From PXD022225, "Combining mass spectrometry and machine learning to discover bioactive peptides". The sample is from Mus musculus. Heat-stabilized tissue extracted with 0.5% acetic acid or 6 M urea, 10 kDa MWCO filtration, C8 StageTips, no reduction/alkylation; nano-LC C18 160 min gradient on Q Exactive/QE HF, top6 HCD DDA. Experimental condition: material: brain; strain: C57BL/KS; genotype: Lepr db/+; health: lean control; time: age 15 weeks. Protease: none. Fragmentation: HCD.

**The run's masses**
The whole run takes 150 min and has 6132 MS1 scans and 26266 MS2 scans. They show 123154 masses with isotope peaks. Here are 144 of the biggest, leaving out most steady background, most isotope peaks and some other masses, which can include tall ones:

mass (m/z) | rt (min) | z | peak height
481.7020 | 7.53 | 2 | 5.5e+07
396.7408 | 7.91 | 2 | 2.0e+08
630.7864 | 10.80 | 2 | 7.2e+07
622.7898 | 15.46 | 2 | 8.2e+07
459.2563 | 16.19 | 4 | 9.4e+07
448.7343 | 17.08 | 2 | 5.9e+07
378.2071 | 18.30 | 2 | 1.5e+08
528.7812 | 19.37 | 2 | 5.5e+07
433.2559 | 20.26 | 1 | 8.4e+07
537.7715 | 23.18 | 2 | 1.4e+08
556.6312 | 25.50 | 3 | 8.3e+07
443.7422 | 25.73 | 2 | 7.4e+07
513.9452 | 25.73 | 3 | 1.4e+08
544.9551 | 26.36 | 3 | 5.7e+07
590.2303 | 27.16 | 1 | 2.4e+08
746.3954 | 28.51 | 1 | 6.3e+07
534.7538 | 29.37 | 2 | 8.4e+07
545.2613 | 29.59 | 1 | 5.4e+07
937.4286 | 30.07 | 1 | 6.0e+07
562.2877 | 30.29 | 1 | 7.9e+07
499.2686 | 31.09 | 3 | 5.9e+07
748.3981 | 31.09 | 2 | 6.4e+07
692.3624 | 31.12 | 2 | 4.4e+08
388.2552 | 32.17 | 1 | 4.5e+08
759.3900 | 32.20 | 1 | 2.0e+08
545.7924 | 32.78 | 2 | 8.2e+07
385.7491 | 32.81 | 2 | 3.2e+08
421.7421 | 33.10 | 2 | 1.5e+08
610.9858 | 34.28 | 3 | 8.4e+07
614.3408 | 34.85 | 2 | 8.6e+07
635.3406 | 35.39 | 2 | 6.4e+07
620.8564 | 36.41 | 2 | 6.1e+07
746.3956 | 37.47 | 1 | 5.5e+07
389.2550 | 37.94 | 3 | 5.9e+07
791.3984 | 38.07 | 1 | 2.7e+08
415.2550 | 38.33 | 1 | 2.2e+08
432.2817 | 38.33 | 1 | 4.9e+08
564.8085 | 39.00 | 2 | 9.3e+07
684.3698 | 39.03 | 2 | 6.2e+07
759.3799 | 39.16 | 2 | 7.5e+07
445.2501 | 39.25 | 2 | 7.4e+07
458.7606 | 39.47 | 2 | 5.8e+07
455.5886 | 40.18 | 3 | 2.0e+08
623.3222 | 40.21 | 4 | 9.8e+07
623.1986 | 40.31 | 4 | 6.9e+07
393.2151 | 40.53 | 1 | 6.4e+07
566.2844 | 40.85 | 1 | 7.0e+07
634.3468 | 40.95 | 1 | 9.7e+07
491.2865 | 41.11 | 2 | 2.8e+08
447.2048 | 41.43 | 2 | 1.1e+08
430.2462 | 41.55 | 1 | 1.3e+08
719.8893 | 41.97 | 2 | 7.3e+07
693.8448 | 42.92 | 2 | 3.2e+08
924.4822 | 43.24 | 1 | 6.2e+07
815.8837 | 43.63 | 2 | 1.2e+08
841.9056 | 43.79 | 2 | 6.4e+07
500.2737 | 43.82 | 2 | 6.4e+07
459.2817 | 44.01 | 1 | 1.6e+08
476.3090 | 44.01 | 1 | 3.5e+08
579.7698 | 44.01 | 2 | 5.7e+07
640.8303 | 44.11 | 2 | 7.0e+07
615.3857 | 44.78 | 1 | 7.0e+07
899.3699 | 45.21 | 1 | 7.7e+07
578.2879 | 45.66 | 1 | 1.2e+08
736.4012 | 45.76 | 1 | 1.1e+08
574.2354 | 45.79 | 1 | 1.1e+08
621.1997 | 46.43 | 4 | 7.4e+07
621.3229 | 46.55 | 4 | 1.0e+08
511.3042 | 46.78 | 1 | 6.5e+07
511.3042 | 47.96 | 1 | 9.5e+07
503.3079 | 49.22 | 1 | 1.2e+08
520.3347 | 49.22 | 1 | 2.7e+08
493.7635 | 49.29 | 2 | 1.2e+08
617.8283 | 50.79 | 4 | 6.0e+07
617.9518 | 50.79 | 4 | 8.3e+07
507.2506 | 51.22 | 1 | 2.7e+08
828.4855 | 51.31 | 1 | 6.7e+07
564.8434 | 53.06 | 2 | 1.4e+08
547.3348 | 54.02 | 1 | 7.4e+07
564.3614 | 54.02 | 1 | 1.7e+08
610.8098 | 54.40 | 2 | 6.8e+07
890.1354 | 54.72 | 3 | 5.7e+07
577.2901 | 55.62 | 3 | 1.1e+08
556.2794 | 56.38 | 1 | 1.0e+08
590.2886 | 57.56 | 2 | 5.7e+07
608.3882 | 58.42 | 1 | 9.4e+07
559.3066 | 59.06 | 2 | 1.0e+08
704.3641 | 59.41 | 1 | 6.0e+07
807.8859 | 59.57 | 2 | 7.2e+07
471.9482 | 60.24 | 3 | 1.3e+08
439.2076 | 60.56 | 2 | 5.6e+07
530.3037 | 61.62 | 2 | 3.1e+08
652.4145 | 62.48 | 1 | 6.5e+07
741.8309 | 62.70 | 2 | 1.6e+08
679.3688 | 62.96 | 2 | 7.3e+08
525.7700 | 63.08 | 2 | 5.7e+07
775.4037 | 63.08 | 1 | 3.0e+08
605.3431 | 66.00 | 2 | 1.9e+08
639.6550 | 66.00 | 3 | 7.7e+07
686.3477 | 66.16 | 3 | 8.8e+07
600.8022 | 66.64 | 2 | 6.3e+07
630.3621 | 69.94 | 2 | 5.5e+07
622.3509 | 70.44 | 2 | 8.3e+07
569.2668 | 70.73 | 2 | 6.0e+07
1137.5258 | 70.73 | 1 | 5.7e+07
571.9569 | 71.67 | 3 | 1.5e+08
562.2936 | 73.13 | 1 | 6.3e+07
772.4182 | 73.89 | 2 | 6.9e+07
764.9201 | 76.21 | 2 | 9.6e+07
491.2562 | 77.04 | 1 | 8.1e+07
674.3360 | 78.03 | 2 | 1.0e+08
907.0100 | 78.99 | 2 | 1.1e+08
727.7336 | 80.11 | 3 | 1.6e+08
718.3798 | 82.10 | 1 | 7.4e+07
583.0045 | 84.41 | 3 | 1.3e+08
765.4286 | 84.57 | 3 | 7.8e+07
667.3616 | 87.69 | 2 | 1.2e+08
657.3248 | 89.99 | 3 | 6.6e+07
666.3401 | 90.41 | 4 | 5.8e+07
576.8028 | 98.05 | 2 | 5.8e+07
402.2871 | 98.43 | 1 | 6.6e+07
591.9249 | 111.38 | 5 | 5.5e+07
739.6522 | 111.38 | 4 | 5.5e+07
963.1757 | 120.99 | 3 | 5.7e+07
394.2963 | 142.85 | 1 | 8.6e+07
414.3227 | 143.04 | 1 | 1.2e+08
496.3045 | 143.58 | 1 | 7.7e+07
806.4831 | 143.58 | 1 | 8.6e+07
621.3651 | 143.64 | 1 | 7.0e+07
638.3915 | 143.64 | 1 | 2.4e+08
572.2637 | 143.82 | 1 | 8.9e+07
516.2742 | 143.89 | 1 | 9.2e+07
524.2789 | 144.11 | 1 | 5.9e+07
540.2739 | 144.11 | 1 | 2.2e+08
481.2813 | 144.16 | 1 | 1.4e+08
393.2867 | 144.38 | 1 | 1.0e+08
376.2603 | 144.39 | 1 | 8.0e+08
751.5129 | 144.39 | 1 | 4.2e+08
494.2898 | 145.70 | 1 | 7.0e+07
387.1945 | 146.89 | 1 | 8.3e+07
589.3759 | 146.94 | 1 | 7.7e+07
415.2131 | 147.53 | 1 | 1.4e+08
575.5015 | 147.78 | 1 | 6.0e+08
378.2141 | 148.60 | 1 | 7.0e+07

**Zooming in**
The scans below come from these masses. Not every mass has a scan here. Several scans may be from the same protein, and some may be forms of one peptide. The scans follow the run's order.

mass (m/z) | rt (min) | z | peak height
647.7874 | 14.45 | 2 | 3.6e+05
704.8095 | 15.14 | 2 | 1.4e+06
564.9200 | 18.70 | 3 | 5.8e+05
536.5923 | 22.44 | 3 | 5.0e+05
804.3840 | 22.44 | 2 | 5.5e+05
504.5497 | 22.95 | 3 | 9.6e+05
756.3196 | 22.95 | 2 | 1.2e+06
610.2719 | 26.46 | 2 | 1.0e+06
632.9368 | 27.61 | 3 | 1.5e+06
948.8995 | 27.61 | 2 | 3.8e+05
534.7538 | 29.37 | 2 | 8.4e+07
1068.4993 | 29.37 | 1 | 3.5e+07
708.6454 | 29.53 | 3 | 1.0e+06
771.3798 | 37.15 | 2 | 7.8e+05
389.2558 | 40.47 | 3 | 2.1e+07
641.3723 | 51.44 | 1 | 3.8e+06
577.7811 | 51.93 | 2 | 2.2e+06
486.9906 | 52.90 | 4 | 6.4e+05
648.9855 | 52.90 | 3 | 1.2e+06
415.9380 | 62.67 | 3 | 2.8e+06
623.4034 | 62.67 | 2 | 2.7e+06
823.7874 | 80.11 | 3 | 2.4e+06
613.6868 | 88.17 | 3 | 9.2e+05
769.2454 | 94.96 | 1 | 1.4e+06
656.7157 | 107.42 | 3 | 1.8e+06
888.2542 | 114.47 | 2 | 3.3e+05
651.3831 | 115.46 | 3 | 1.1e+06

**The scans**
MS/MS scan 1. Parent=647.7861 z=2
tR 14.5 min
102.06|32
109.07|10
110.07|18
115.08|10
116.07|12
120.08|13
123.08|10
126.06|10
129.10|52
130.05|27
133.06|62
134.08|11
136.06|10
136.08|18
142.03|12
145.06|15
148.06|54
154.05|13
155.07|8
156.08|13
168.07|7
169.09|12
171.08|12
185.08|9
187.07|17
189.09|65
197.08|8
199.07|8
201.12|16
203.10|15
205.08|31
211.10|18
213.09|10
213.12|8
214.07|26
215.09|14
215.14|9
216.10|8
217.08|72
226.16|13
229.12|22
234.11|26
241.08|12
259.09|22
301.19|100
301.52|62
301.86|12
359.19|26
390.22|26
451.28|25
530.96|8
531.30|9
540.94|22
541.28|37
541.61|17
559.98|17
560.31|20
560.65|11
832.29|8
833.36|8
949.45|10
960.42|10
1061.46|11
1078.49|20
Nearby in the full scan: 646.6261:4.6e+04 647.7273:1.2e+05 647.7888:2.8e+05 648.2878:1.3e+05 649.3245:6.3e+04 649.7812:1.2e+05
Matched peaks: 133.06: y1, 234.11: y2, 949.45: y8, 1078.49: y9, 217.08: b2, 960.42: b8, 1061.46: b9, 216.10: y2-H2O, 199.07: b2-H2O, 189.09: a2, 102.06: imm E
Call: SEEDEKLETTN (0.99)

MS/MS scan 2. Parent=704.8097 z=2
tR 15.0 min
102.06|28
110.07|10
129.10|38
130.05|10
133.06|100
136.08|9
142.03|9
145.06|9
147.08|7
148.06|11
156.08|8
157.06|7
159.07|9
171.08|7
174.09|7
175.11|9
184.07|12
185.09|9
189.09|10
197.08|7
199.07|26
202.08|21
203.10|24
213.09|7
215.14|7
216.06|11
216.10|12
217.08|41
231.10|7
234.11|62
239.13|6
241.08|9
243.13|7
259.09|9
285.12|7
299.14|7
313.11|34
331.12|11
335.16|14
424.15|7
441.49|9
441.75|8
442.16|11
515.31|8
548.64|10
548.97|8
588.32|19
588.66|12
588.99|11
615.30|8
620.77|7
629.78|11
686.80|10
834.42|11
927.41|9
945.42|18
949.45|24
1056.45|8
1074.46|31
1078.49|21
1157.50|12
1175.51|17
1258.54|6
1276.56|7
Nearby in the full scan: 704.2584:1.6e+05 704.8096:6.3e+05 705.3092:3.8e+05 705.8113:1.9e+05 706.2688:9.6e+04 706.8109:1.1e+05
Compared with scan 1, the neutral mass is about 114.05 Da heavier. Shared peaks include that scan's y1, y2, y8 and y9. Moved by the same mass: scan 1's b2 to 331.12 (b4 here), b8 to 1074.46 (b10 here), b9 to 1175.51 (b11 here).
Matched peaks: 133.06: y1, 234.11: y2, 335.16: y3, 834.42: y7, 949.45: y8, 1078.49: y9, 202.08: b3, 331.12: b4, 945.42: b9, 1074.46: b10, 1175.51: b11, 1276.56: b12, 216.10: y2-H2O, 217.08: y2-NH3, 184.07: b3-H2O, 313.11: b4-H2O, 442.16: b5-H2O, 927.41: b9-H2O, 1056.45: b10-H2O, 1157.50: b11-H2O, 1258.54: b12-H2O, 629.78: b12-H2O++, 174.09: a3, 145.06: internal GS, 175.11: internal TT-CO, 185.09: internal TT-H2O, 203.10: internal TT, 213.09: internal ET-H2O, 215.14: internal LE-CO, 231.10: internal ET, 241.08: internal EE-H2O, 243.13: internal LE, 259.09: internal EE, 102.06: imm E
Call: GGSEEDEKLETTN (0.99)

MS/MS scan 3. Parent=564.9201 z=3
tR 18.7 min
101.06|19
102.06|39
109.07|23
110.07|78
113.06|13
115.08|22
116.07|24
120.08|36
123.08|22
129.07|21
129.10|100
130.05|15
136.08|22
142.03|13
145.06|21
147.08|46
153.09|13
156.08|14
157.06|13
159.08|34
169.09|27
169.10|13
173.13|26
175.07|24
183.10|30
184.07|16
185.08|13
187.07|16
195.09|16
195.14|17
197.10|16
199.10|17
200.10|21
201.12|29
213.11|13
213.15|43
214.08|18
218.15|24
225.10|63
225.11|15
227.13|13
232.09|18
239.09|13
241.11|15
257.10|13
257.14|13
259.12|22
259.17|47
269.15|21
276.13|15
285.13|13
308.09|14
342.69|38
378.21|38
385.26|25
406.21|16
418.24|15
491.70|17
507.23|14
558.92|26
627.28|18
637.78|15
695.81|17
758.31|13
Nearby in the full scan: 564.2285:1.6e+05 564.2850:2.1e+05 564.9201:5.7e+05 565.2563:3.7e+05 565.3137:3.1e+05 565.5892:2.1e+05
Matched peaks: none
Call: no peptide assigned

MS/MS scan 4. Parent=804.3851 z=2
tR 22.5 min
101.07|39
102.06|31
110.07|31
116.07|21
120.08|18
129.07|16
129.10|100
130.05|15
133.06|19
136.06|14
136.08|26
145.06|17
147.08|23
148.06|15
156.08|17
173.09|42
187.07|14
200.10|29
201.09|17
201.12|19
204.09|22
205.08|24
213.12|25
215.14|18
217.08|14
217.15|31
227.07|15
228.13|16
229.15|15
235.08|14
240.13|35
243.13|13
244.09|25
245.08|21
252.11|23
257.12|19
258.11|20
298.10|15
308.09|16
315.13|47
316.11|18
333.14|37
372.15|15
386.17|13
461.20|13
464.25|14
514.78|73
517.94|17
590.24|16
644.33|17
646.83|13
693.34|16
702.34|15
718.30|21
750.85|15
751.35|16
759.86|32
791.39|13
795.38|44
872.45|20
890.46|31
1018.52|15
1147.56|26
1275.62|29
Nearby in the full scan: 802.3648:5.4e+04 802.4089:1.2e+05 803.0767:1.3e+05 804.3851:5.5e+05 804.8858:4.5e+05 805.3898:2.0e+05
Matched peaks: 205.08: y2, 333.14: y3, 461.20: y5, 590.24: y6, 718.30: y7, 644.33: b5, 791.39: b6, 890.46: b7, 1018.52: b8, 1147.56: b9, 1275.62: b11, 702.34: b12++, 759.86: b13++, 187.07: y2-H2O, 315.13: y3-H2O, 316.11: y3-NH3, 386.17: y4-H2O, 240.13: b2-H2O, 872.45: b7-H2O, 693.34: b12-H2O++, 750.85: b13-H2O++, 102.06: a1, 795.38: parent-H2O++, 257.12: internal GAQ, 258.11: internal EGA, 372.15: internal GAQD, 101.07: imm Q, 120.08: imm F, 751.35: b13-H2O++ iso1
Call: EKKEEFVQEGAQDA (0.99)

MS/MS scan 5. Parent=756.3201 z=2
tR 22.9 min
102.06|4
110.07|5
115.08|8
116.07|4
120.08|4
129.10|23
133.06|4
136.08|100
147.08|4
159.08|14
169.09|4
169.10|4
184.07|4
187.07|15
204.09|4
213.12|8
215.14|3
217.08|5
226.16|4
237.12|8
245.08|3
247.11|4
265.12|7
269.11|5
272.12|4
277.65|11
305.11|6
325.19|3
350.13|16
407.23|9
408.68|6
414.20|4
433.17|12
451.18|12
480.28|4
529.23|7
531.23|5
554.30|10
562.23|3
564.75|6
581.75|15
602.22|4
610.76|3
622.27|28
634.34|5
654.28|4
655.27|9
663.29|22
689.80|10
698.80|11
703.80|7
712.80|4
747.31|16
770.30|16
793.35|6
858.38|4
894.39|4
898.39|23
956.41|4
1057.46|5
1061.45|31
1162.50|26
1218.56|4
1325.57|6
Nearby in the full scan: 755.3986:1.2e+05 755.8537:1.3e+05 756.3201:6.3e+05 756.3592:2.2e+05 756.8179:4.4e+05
Matched peaks: 269.11: y2, 655.27: y5, 770.30: y6, 898.39: y7, 1061.45: y8, 531.23: y8++, 1162.50: y9, 581.75: y9++, 1325.57: y10, 663.29: y10++, 698.80: y11++, 187.07: b2, 350.13: b3, 451.18: b4, 564.75: b9++, 622.27: b10++, 703.80: b11++, 654.28: y10-H2O++, 689.80: y11-H2O++, 433.17: b4-H2O, 159.08: a2, 747.31: parent-H2O++, 237.12: internal YT-CO, 247.11: internal YT-H2O, 265.12: internal YT, 136.08: imm Y
Call: DAYTYKDRDDYS (0.99)

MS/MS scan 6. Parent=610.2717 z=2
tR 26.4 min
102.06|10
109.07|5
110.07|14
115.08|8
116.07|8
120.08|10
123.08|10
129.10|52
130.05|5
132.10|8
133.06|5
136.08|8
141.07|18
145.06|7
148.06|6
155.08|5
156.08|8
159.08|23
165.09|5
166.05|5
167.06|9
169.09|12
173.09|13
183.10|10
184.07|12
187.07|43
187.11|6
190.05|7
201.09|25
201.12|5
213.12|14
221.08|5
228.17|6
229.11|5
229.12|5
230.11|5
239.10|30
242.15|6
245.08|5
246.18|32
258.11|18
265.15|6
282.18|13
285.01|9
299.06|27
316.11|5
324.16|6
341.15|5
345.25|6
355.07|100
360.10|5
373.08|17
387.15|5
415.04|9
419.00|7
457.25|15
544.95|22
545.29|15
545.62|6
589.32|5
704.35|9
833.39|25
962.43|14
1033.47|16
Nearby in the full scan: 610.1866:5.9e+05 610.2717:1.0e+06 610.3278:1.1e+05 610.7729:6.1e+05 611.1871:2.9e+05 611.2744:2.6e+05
Matched peaks: 246.18: y2, 345.25: y3, 589.32: y5, 704.35: y6, 833.39: y7, 962.43: y8, 1033.47: y9, 187.07: b2, 258.11: b3, 387.15: b4, 228.17: y2-H2O, 159.08: a2, 230.11: a3, 316.11: internal DAE, 360.10: internal EDD, 102.06: imm E
Call: ADAEEDDEVKV (0.99)

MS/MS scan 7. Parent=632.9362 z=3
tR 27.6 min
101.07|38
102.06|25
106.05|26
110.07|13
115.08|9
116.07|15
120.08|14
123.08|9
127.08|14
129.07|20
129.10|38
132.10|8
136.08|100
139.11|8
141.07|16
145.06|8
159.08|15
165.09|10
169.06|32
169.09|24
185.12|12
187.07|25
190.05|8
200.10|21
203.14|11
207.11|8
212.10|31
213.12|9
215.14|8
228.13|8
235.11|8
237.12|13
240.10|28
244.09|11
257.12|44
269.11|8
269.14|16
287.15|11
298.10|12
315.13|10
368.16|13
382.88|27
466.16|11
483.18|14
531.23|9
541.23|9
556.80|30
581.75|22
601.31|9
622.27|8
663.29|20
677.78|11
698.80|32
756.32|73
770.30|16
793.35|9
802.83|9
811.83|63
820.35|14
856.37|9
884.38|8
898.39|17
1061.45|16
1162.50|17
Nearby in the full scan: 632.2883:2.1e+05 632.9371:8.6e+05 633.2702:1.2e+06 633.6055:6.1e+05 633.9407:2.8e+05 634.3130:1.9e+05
Compared with scan 5, the neutral mass is about 385.16 Da heavier. The peaks in common include that scan's y6, y7, y8, y8++, y9, y9++, y10++ and y11++.
Matched peaks: 106.05: y1, 269.11: y2, 770.30: y6, 898.39: y7, 1061.45: y8, 531.23: y8++, 1162.50: y9, 581.75: y9++, 663.29: y10++, 698.80: y11++, 756.32: y12++, 820.35: y13++, 884.38: y15++, 187.07: b2, 811.83: y13-NH3++, 169.06: b2-H2O, 240.10: b3-H2O, 368.16: b4-H2O, 483.18: b5-H2O, 102.06: a1, 159.08: a2, 129.07: internal GA, 200.10: internal AQ, 207.11: internal AY-CO, 235.11: internal AY, 244.09: internal QD, 257.12: internal GAQ, 315.13: internal AQD, 101.07: imm Q, 136.08: imm Y
Call: EGAQDAYTYKDRDDYS (0.99)

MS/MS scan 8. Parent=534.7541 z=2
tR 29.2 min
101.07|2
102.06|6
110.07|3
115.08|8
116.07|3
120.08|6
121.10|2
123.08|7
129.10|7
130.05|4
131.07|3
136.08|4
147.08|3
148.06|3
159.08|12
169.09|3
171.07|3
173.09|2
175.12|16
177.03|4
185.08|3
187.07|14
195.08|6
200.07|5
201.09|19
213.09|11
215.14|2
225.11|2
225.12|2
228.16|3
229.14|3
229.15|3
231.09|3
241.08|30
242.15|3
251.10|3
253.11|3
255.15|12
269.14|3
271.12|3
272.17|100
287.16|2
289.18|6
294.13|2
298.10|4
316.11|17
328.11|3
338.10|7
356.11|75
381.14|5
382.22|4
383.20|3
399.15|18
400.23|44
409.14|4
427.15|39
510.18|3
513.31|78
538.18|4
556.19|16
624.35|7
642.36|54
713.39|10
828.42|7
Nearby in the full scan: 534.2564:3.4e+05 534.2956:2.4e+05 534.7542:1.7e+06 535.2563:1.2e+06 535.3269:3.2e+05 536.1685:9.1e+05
Matched peaks: 175.12: y1, 272.17: y2, 400.23: y3, 513.31: y4, 642.36: y5, 713.39: y6, 828.42: y7, 241.08: b2, 356.11: b3, 427.15: b4, 556.19: b5, 255.15: y2-NH3, 382.22: y3-H2O, 383.20: y3-NH3, 624.35: y5-H2O, 338.10: b3-H2O, 409.14: b4-H2O, 538.18: b5-H2O, 213.09: a2, 328.11: a3, 399.15: a4, 159.08: internal DA-CO, 173.09: internal AE-CO, 187.07: internal DA, 201.09: internal AE, 242.15: internal LQ, 298.10: internal EDA-H2O, 316.11: internal EDA, 101.07: imm Q, 102.06: imm E
Call: (pyro)-QEDAELQPR (0.99)

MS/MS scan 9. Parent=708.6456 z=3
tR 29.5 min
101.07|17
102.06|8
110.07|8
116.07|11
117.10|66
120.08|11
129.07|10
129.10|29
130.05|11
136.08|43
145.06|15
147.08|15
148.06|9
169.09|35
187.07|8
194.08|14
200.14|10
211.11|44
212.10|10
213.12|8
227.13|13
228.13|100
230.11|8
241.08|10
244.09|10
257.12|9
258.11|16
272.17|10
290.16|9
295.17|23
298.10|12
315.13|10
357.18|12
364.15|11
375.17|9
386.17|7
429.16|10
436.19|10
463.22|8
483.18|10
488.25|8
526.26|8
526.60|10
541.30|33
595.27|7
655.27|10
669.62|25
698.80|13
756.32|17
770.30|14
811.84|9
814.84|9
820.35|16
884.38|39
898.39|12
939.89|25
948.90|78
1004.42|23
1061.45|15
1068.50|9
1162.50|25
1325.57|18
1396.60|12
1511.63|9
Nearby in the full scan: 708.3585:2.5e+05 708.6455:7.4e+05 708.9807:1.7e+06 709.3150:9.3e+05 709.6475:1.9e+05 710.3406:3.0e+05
Against scan 7, the neutral mass is about 227.13 Da heavier. Shared peaks include scan 7's y6, y7, y8, y9, y11++, y12++, y13++ and y15++.
Matched peaks: 655.27: y5, 770.30: y6, 898.39: y7, 1061.45: y8, 1162.50: y9, 1325.57: y10, 1396.60: y11, 698.80: y11++, 1511.63: y12, 756.32: y12++, 820.35: y13++, 884.38: y15++, 948.90: y16++, 228.13: b2, 357.18: b3, 811.84: y13-NH3++, 939.89: y16-H2O++, 1004.42: y17-NH3++, 211.11: b2-NH3, 200.14: a2, 129.07: internal GA, 187.07: internal EG, 230.11: internal QE-CO, 244.09: internal QD, 257.12: internal GAQ, 258.11: internal QE, 315.13: internal QEG, 386.17: internal QEGA, 101.07: imm Q, 102.06: imm E, 136.08: imm Y
Call: VQEGAQDAYTYKDRDDYS (0.99)

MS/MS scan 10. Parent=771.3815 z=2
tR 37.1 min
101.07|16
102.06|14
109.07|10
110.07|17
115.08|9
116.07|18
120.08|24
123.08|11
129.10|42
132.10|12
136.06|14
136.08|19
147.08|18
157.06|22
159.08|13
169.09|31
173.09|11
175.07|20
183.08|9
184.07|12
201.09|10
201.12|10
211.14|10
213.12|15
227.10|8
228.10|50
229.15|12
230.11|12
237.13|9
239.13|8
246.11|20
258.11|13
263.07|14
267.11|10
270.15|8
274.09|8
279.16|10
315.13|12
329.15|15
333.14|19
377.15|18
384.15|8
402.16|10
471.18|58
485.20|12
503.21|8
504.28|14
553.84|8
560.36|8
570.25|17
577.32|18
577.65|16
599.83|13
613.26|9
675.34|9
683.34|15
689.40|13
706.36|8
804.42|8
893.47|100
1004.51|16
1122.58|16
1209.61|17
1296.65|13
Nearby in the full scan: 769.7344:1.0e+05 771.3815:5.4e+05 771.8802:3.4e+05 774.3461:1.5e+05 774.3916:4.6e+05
Matched peaks: 471.18: y4, 570.25: y5, 683.34: y6, 893.47: y8, 1122.58: y10, 1209.61: y11, 1296.65: y12, 175.07: b2, 246.11: b3, 333.14: b4, 1004.51: y9-NH3, 675.34: y13-H2O++, 157.06: b2-H2O, 228.10: b3-H2O, 315.13: b4-H2O, 402.16: b5-H2O, 503.21: b6-H2O, 147.08: a2, 159.08: internal SA, 211.14: internal PL, 230.11: internal TQ, 237.13: internal VH, 267.11: internal HE, 560.36: internal PLLVH, 689.40: internal PLLVHE, 101.07: imm Q, 102.06: imm E, 110.07: imm H
Call: SSASSTQPLLVHEDA (0.99)

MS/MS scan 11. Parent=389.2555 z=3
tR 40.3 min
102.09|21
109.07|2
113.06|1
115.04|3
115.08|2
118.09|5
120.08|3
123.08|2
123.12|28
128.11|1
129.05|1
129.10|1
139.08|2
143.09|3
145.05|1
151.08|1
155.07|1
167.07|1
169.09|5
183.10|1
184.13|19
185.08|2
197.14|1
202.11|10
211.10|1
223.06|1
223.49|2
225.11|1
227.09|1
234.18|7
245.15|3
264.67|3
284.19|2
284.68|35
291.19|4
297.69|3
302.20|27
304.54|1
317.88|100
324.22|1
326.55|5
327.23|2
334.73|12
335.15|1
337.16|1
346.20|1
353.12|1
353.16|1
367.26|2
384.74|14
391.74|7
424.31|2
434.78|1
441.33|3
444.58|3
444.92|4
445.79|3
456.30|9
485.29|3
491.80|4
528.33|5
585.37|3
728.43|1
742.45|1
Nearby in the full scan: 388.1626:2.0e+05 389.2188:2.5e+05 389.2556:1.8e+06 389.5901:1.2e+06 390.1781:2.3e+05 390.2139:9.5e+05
Matched peaks: none
Call: not identified

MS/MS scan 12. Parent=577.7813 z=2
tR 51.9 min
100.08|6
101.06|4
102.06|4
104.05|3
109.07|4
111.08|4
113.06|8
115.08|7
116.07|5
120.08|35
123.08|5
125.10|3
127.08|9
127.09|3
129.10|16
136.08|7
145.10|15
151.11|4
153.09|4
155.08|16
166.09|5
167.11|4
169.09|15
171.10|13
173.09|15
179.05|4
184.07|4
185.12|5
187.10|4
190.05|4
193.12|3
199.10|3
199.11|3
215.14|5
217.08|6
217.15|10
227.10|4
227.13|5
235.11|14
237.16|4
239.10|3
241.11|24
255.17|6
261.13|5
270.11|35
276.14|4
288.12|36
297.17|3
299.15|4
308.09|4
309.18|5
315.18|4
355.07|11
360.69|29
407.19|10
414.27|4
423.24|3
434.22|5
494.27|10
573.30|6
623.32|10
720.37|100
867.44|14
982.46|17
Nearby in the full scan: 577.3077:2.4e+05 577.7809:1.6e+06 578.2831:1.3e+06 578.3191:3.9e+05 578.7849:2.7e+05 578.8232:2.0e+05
Matched peaks: 166.09: y1, 423.24: y3, 494.27: y4, 623.32: y5, 720.37: y6, 360.69: y6++, 867.44: y7, 434.22: y7++, 982.46: y8, 173.09: b2, 288.12: b3, 155.08: b2-H2O, 270.11: b3-H2O, 145.10: a2, 199.11: internal PE-CO, 217.08: internal TD, 227.10: internal PE, 102.06: imm E, 120.08: imm F
Call: ATDFPEATRF (0.99)

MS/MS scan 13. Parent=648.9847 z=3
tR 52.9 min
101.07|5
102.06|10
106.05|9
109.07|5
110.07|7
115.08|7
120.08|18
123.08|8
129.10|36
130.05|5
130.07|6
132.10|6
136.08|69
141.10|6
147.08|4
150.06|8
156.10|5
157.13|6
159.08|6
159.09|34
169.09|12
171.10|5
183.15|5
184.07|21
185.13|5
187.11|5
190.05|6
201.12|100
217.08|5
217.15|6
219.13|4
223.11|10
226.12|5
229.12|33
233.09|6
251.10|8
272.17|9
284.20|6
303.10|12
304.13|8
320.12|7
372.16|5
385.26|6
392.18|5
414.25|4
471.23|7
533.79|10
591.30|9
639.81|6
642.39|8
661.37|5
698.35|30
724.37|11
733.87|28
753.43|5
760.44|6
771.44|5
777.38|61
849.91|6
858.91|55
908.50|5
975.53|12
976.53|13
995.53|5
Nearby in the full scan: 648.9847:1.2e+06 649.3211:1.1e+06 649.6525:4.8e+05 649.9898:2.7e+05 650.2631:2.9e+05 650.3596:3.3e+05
Matched peaks: 272.17: y2, 385.26: y3, 642.39: y5, 771.44: y6, 908.50: y7, 995.53: y8, 533.79: y9++, 591.30: y10++, 698.35: y12++, 733.87: y13++, 777.38: y14++, 858.91: y15++, 229.12: b2, 392.18: b3, 753.43: y6-H2O, 639.81: y11-H2O++, 849.91: y15-H2O++, 201.12: a2, 159.08: internal SA, 223.11: internal YS-CO, 233.09: internal YS-H2O, 251.10: internal YS, 102.06: imm E, 110.07: imm H, 136.08: imm Y
Call: DIYSAVDDASHEKELPR (0.99)

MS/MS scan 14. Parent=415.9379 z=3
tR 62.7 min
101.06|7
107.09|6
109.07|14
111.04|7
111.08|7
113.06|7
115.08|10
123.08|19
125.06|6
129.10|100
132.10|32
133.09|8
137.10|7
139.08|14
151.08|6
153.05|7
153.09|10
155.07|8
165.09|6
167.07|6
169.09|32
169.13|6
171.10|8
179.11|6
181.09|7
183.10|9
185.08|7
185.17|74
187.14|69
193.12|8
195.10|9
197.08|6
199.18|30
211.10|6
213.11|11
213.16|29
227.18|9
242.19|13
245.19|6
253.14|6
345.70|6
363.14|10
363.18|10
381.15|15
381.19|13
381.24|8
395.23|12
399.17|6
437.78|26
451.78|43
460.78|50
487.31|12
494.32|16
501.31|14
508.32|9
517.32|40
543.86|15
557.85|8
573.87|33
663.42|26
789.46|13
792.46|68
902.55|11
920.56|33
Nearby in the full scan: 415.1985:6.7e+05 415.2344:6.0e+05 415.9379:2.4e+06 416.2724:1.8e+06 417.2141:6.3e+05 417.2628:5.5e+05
Matched peaks: 132.10: y1, 245.19: y2, 663.42: y5, 792.46: y6, 920.56: y7, 460.78: y7++, 517.32: y8++, 573.87: y9++, 213.16: b2, 902.55: b7, 451.78: b7++, 501.31: b8++, 557.85: b9++, 227.18: y2-H2O, 508.32: y8-H2O++, 185.17: a2, 242.19: internal LK
Call: VLLKEYRVIL (0.99)

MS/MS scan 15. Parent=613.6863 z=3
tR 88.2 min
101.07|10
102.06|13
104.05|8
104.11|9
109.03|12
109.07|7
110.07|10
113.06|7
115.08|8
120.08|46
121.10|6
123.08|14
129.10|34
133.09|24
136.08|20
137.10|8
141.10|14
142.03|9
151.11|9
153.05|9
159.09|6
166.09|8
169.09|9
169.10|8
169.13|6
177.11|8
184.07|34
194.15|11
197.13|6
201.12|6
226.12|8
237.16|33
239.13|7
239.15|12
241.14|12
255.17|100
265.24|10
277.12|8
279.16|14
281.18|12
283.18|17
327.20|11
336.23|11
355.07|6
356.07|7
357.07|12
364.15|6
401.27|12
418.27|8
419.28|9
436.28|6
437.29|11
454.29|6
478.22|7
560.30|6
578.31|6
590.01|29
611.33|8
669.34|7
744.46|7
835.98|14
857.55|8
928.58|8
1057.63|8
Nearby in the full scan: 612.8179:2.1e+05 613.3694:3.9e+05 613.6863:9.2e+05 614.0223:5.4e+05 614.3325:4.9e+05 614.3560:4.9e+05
Matched peaks: 744.46: y6, 857.55: y7, 928.58: y8, 1057.63: y9, 835.98: y15++, 590.01: y16+++, 169.10: b2, 226.12: b3, 669.34: b7, 129.10: y1-H2O, 141.10: a2, 101.07: imm Q, 102.06: imm E, 104.05: imm M
Call: APGAMLQIEALQEVLKK (0.90)

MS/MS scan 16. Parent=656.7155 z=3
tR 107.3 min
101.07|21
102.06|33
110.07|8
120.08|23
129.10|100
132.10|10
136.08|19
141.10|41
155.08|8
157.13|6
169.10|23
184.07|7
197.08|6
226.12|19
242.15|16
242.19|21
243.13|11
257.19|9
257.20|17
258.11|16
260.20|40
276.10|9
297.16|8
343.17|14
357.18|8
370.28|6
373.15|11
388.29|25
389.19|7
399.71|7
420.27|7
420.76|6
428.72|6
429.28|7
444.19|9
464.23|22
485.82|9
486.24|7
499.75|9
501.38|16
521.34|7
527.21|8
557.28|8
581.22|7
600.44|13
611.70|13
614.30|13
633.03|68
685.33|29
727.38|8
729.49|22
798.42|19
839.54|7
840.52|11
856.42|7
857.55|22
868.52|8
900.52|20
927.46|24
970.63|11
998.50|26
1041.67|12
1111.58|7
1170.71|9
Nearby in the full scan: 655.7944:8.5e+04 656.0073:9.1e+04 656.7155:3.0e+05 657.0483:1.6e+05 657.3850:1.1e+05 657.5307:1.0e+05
Compared with scan 15, the neutral mass is about 129.09 Da heavier. Shared peaks include scan 15's b2 and b3. Shifted by that mass, divided by the ion's charge: that scan's b7 to 798.42 (b8 here), y15++ to 900.52 (y16++ here), y16+++ to 633.03 (y17+++ here).
Matched peaks: 132.10: y1, 260.20: y2, 388.29: y3, 501.38: y4, 600.44: y5, 729.49: y6, 857.55: y7, 429.28: y7++, 970.63: y8, 485.82: y8++, 1041.67: y9, 521.34: y9++, 1170.71: y10, 900.52: y16++, 633.03: y17+++, 169.10: b2, 226.12: b3, 297.16: b4, 444.19: b5, 557.28: b6, 685.33: b7, 798.42: b8, 927.46: b9, 998.50: b10, 1111.58: b11, 242.19: y2-H2O, 370.28: y3-H2O, 839.54: y7-H2O, 840.52: y7-NH3, 420.27: y7-H2O++, 420.76: y7-NH3++, 868.52: y16-CH4SO++, 141.10: a2, 155.08: internal PG, 242.15: internal LQ, 243.13: internal IE, 257.20: internal KK, 258.11: internal QE, 276.10: internal GAM(ox), 357.18: internal QEV, 373.15: internal PGAM(ox), 389.19: internal M(ox)LQ, 486.24: internal PGAM(ox)L, 614.30: internal PGAM(ox)LQ, 101.07: imm Q, 102.06: imm E
Call: APGAM(ox)LQIEALQEVLKKL (0.90) / PAGAM(ox)LQIEALQEVLKKL (0.05)

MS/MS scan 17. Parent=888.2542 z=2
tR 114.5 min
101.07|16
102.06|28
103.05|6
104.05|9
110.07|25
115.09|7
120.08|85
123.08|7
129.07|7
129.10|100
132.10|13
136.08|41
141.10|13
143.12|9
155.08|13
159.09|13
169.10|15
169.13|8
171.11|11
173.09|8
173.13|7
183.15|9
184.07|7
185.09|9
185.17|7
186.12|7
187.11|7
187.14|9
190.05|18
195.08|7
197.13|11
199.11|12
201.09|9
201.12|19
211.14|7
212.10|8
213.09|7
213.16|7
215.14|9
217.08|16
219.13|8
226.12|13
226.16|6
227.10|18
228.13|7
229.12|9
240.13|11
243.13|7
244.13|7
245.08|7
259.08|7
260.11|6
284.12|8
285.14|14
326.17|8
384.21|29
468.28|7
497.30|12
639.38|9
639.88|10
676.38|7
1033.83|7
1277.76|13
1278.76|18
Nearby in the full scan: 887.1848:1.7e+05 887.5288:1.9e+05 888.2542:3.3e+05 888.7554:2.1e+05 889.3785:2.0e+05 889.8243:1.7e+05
Matched peaks: none
Call: unidentified

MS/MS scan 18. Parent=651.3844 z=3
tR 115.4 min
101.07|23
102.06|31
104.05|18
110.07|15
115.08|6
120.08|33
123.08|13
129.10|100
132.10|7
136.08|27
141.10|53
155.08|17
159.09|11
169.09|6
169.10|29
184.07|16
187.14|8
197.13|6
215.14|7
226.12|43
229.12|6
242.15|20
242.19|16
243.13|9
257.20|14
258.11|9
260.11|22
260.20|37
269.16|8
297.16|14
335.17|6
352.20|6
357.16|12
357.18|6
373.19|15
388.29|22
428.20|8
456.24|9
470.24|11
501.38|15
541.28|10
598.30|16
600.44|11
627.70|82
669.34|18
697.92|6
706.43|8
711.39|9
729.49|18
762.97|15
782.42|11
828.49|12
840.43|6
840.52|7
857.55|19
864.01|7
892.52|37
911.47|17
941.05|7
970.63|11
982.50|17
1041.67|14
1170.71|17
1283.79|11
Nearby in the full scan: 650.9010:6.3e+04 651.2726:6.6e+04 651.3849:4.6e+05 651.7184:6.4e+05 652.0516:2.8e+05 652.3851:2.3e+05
Compared with scan 16, the neutral mass is about 15.99 Da lighter. Recurring here: that scan's y3, y4, y5, y6, y7, y8, y9 and y10. Shifted by that mass: scan 16's b5 to 428.20, b6 to 541.28, b7 to 669.34, b8 to 782.42, b9 to 911.47.
Matched peaks: 132.10: y1, 260.20: y2, 388.29: y3, 501.38: y4, 600.44: y5, 729.49: y6, 857.55: y7, 970.63: y8, 1041.67: y9, 1170.71: y10, 1283.79: y11, 706.43: y12++, 762.97: y13++, 828.49: y14++, 864.01: y15++, 892.52: y16++, 941.05: y17++, 627.70: y17+++, 169.10: b2, 226.12: b3, 297.16: b4, 428.20: b5, 541.28: b6, 669.34: b7, 782.42: b8, 911.47: b9, 982.50: b10, 242.19: y2-H2O, 840.52: y7-NH3, 697.92: y12-NH3++, 141.10: a2, 269.16: a4, 155.08: internal PG, 215.14: internal IE-CO, 229.12: internal EV, 242.15: internal LQ, 243.13: internal IE, 257.20: internal KK, 258.11: internal QE, 260.11: internal GAM, 357.16: internal PGAM, 357.18: internal QEV, 373.19: internal MLQ, 470.24: internal PGAML, 598.30: internal PGAMLQ, 101.07: imm Q, 102.06: imm E, 104.05: imm M
Call: APGAMLQIEALQEVLKKL (0.99)

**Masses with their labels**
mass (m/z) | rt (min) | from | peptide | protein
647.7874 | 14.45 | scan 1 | SEEDEKLETTN | Tmem65
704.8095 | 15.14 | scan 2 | GGSEEDEKLETTN | Tmem65
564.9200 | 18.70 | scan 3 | unassigned | -
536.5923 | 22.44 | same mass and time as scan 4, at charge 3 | EKKEEFVQEGAQDA | Slc17a6
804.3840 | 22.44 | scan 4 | EKKEEFVQEGAQDA | Slc17a6
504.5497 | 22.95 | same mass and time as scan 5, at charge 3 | DAYTYKDRDDYS | Slc17a6
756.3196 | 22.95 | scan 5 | DAYTYKDRDDYS | Slc17a6
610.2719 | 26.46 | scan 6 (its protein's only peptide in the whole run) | ADAEEDDEVKV | Cdc42ep1 (rests on one peptide)
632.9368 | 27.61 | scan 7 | EGAQDAYTYKDRDDYS | Slc17a6
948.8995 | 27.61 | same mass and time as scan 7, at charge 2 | EGAQDAYTYKDRDDYS | Slc17a6
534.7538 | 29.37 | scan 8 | (pyro)-QEDAELQPR | Cartpt
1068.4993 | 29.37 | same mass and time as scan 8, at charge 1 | (pyro)-QEDAELQPR | Cartpt
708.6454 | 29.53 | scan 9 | VQEGAQDAYTYKDRDDYS | Slc17a6
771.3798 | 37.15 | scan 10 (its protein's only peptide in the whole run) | SSASSTQPLLVHEDA | Kit (rests on one peptide)
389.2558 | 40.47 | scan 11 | unassigned | -
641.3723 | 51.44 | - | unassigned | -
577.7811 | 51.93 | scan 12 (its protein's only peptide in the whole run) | ATDFPEATRF | Kcnb1 (rests on one peptide)
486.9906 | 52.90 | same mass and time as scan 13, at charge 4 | DIYSAVDDASHEKELPR | Cartpt
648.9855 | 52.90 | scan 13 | DIYSAVDDASHEKELPR | Cartpt
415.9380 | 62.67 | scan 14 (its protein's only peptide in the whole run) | VLLKEYRVIL | Pitpna (rests on one peptide)
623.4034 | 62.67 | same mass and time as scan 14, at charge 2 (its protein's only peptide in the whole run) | VLLKEYRVIL | Pitpna (rests on one peptide)
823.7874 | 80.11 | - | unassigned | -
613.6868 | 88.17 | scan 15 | APGAMLQIEALQEVLKK | Cartpt
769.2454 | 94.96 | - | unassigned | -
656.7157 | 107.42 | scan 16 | APGAM(ox)LQIEALQEVLKKL | Cartpt
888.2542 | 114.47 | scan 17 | unassigned | -
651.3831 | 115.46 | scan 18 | APGAMLQIEALQEVLKKL | Cartpt

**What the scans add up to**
- Scans 1 and 2: 2 peptides of Transmembrane protein 65 (Tmem65, Q4VAE3). These scans cover residues 222-234 of its 234 residues.
- Scans 4, 5, 7 and 9: 4 peptides of Vesicular glutamate transporter 2 (Slc17a6, Q8BLE7). These scans cover residues 559-582 of its 582 residues.
- Scans 8, 13, 15, 16 and 18: 4 peptides of Cocaine- and amphetamine-regulated transcript protein (Cartpt, P56388). These scans cover residues 28-36, 39-55 and 60-77 of its 129 residues.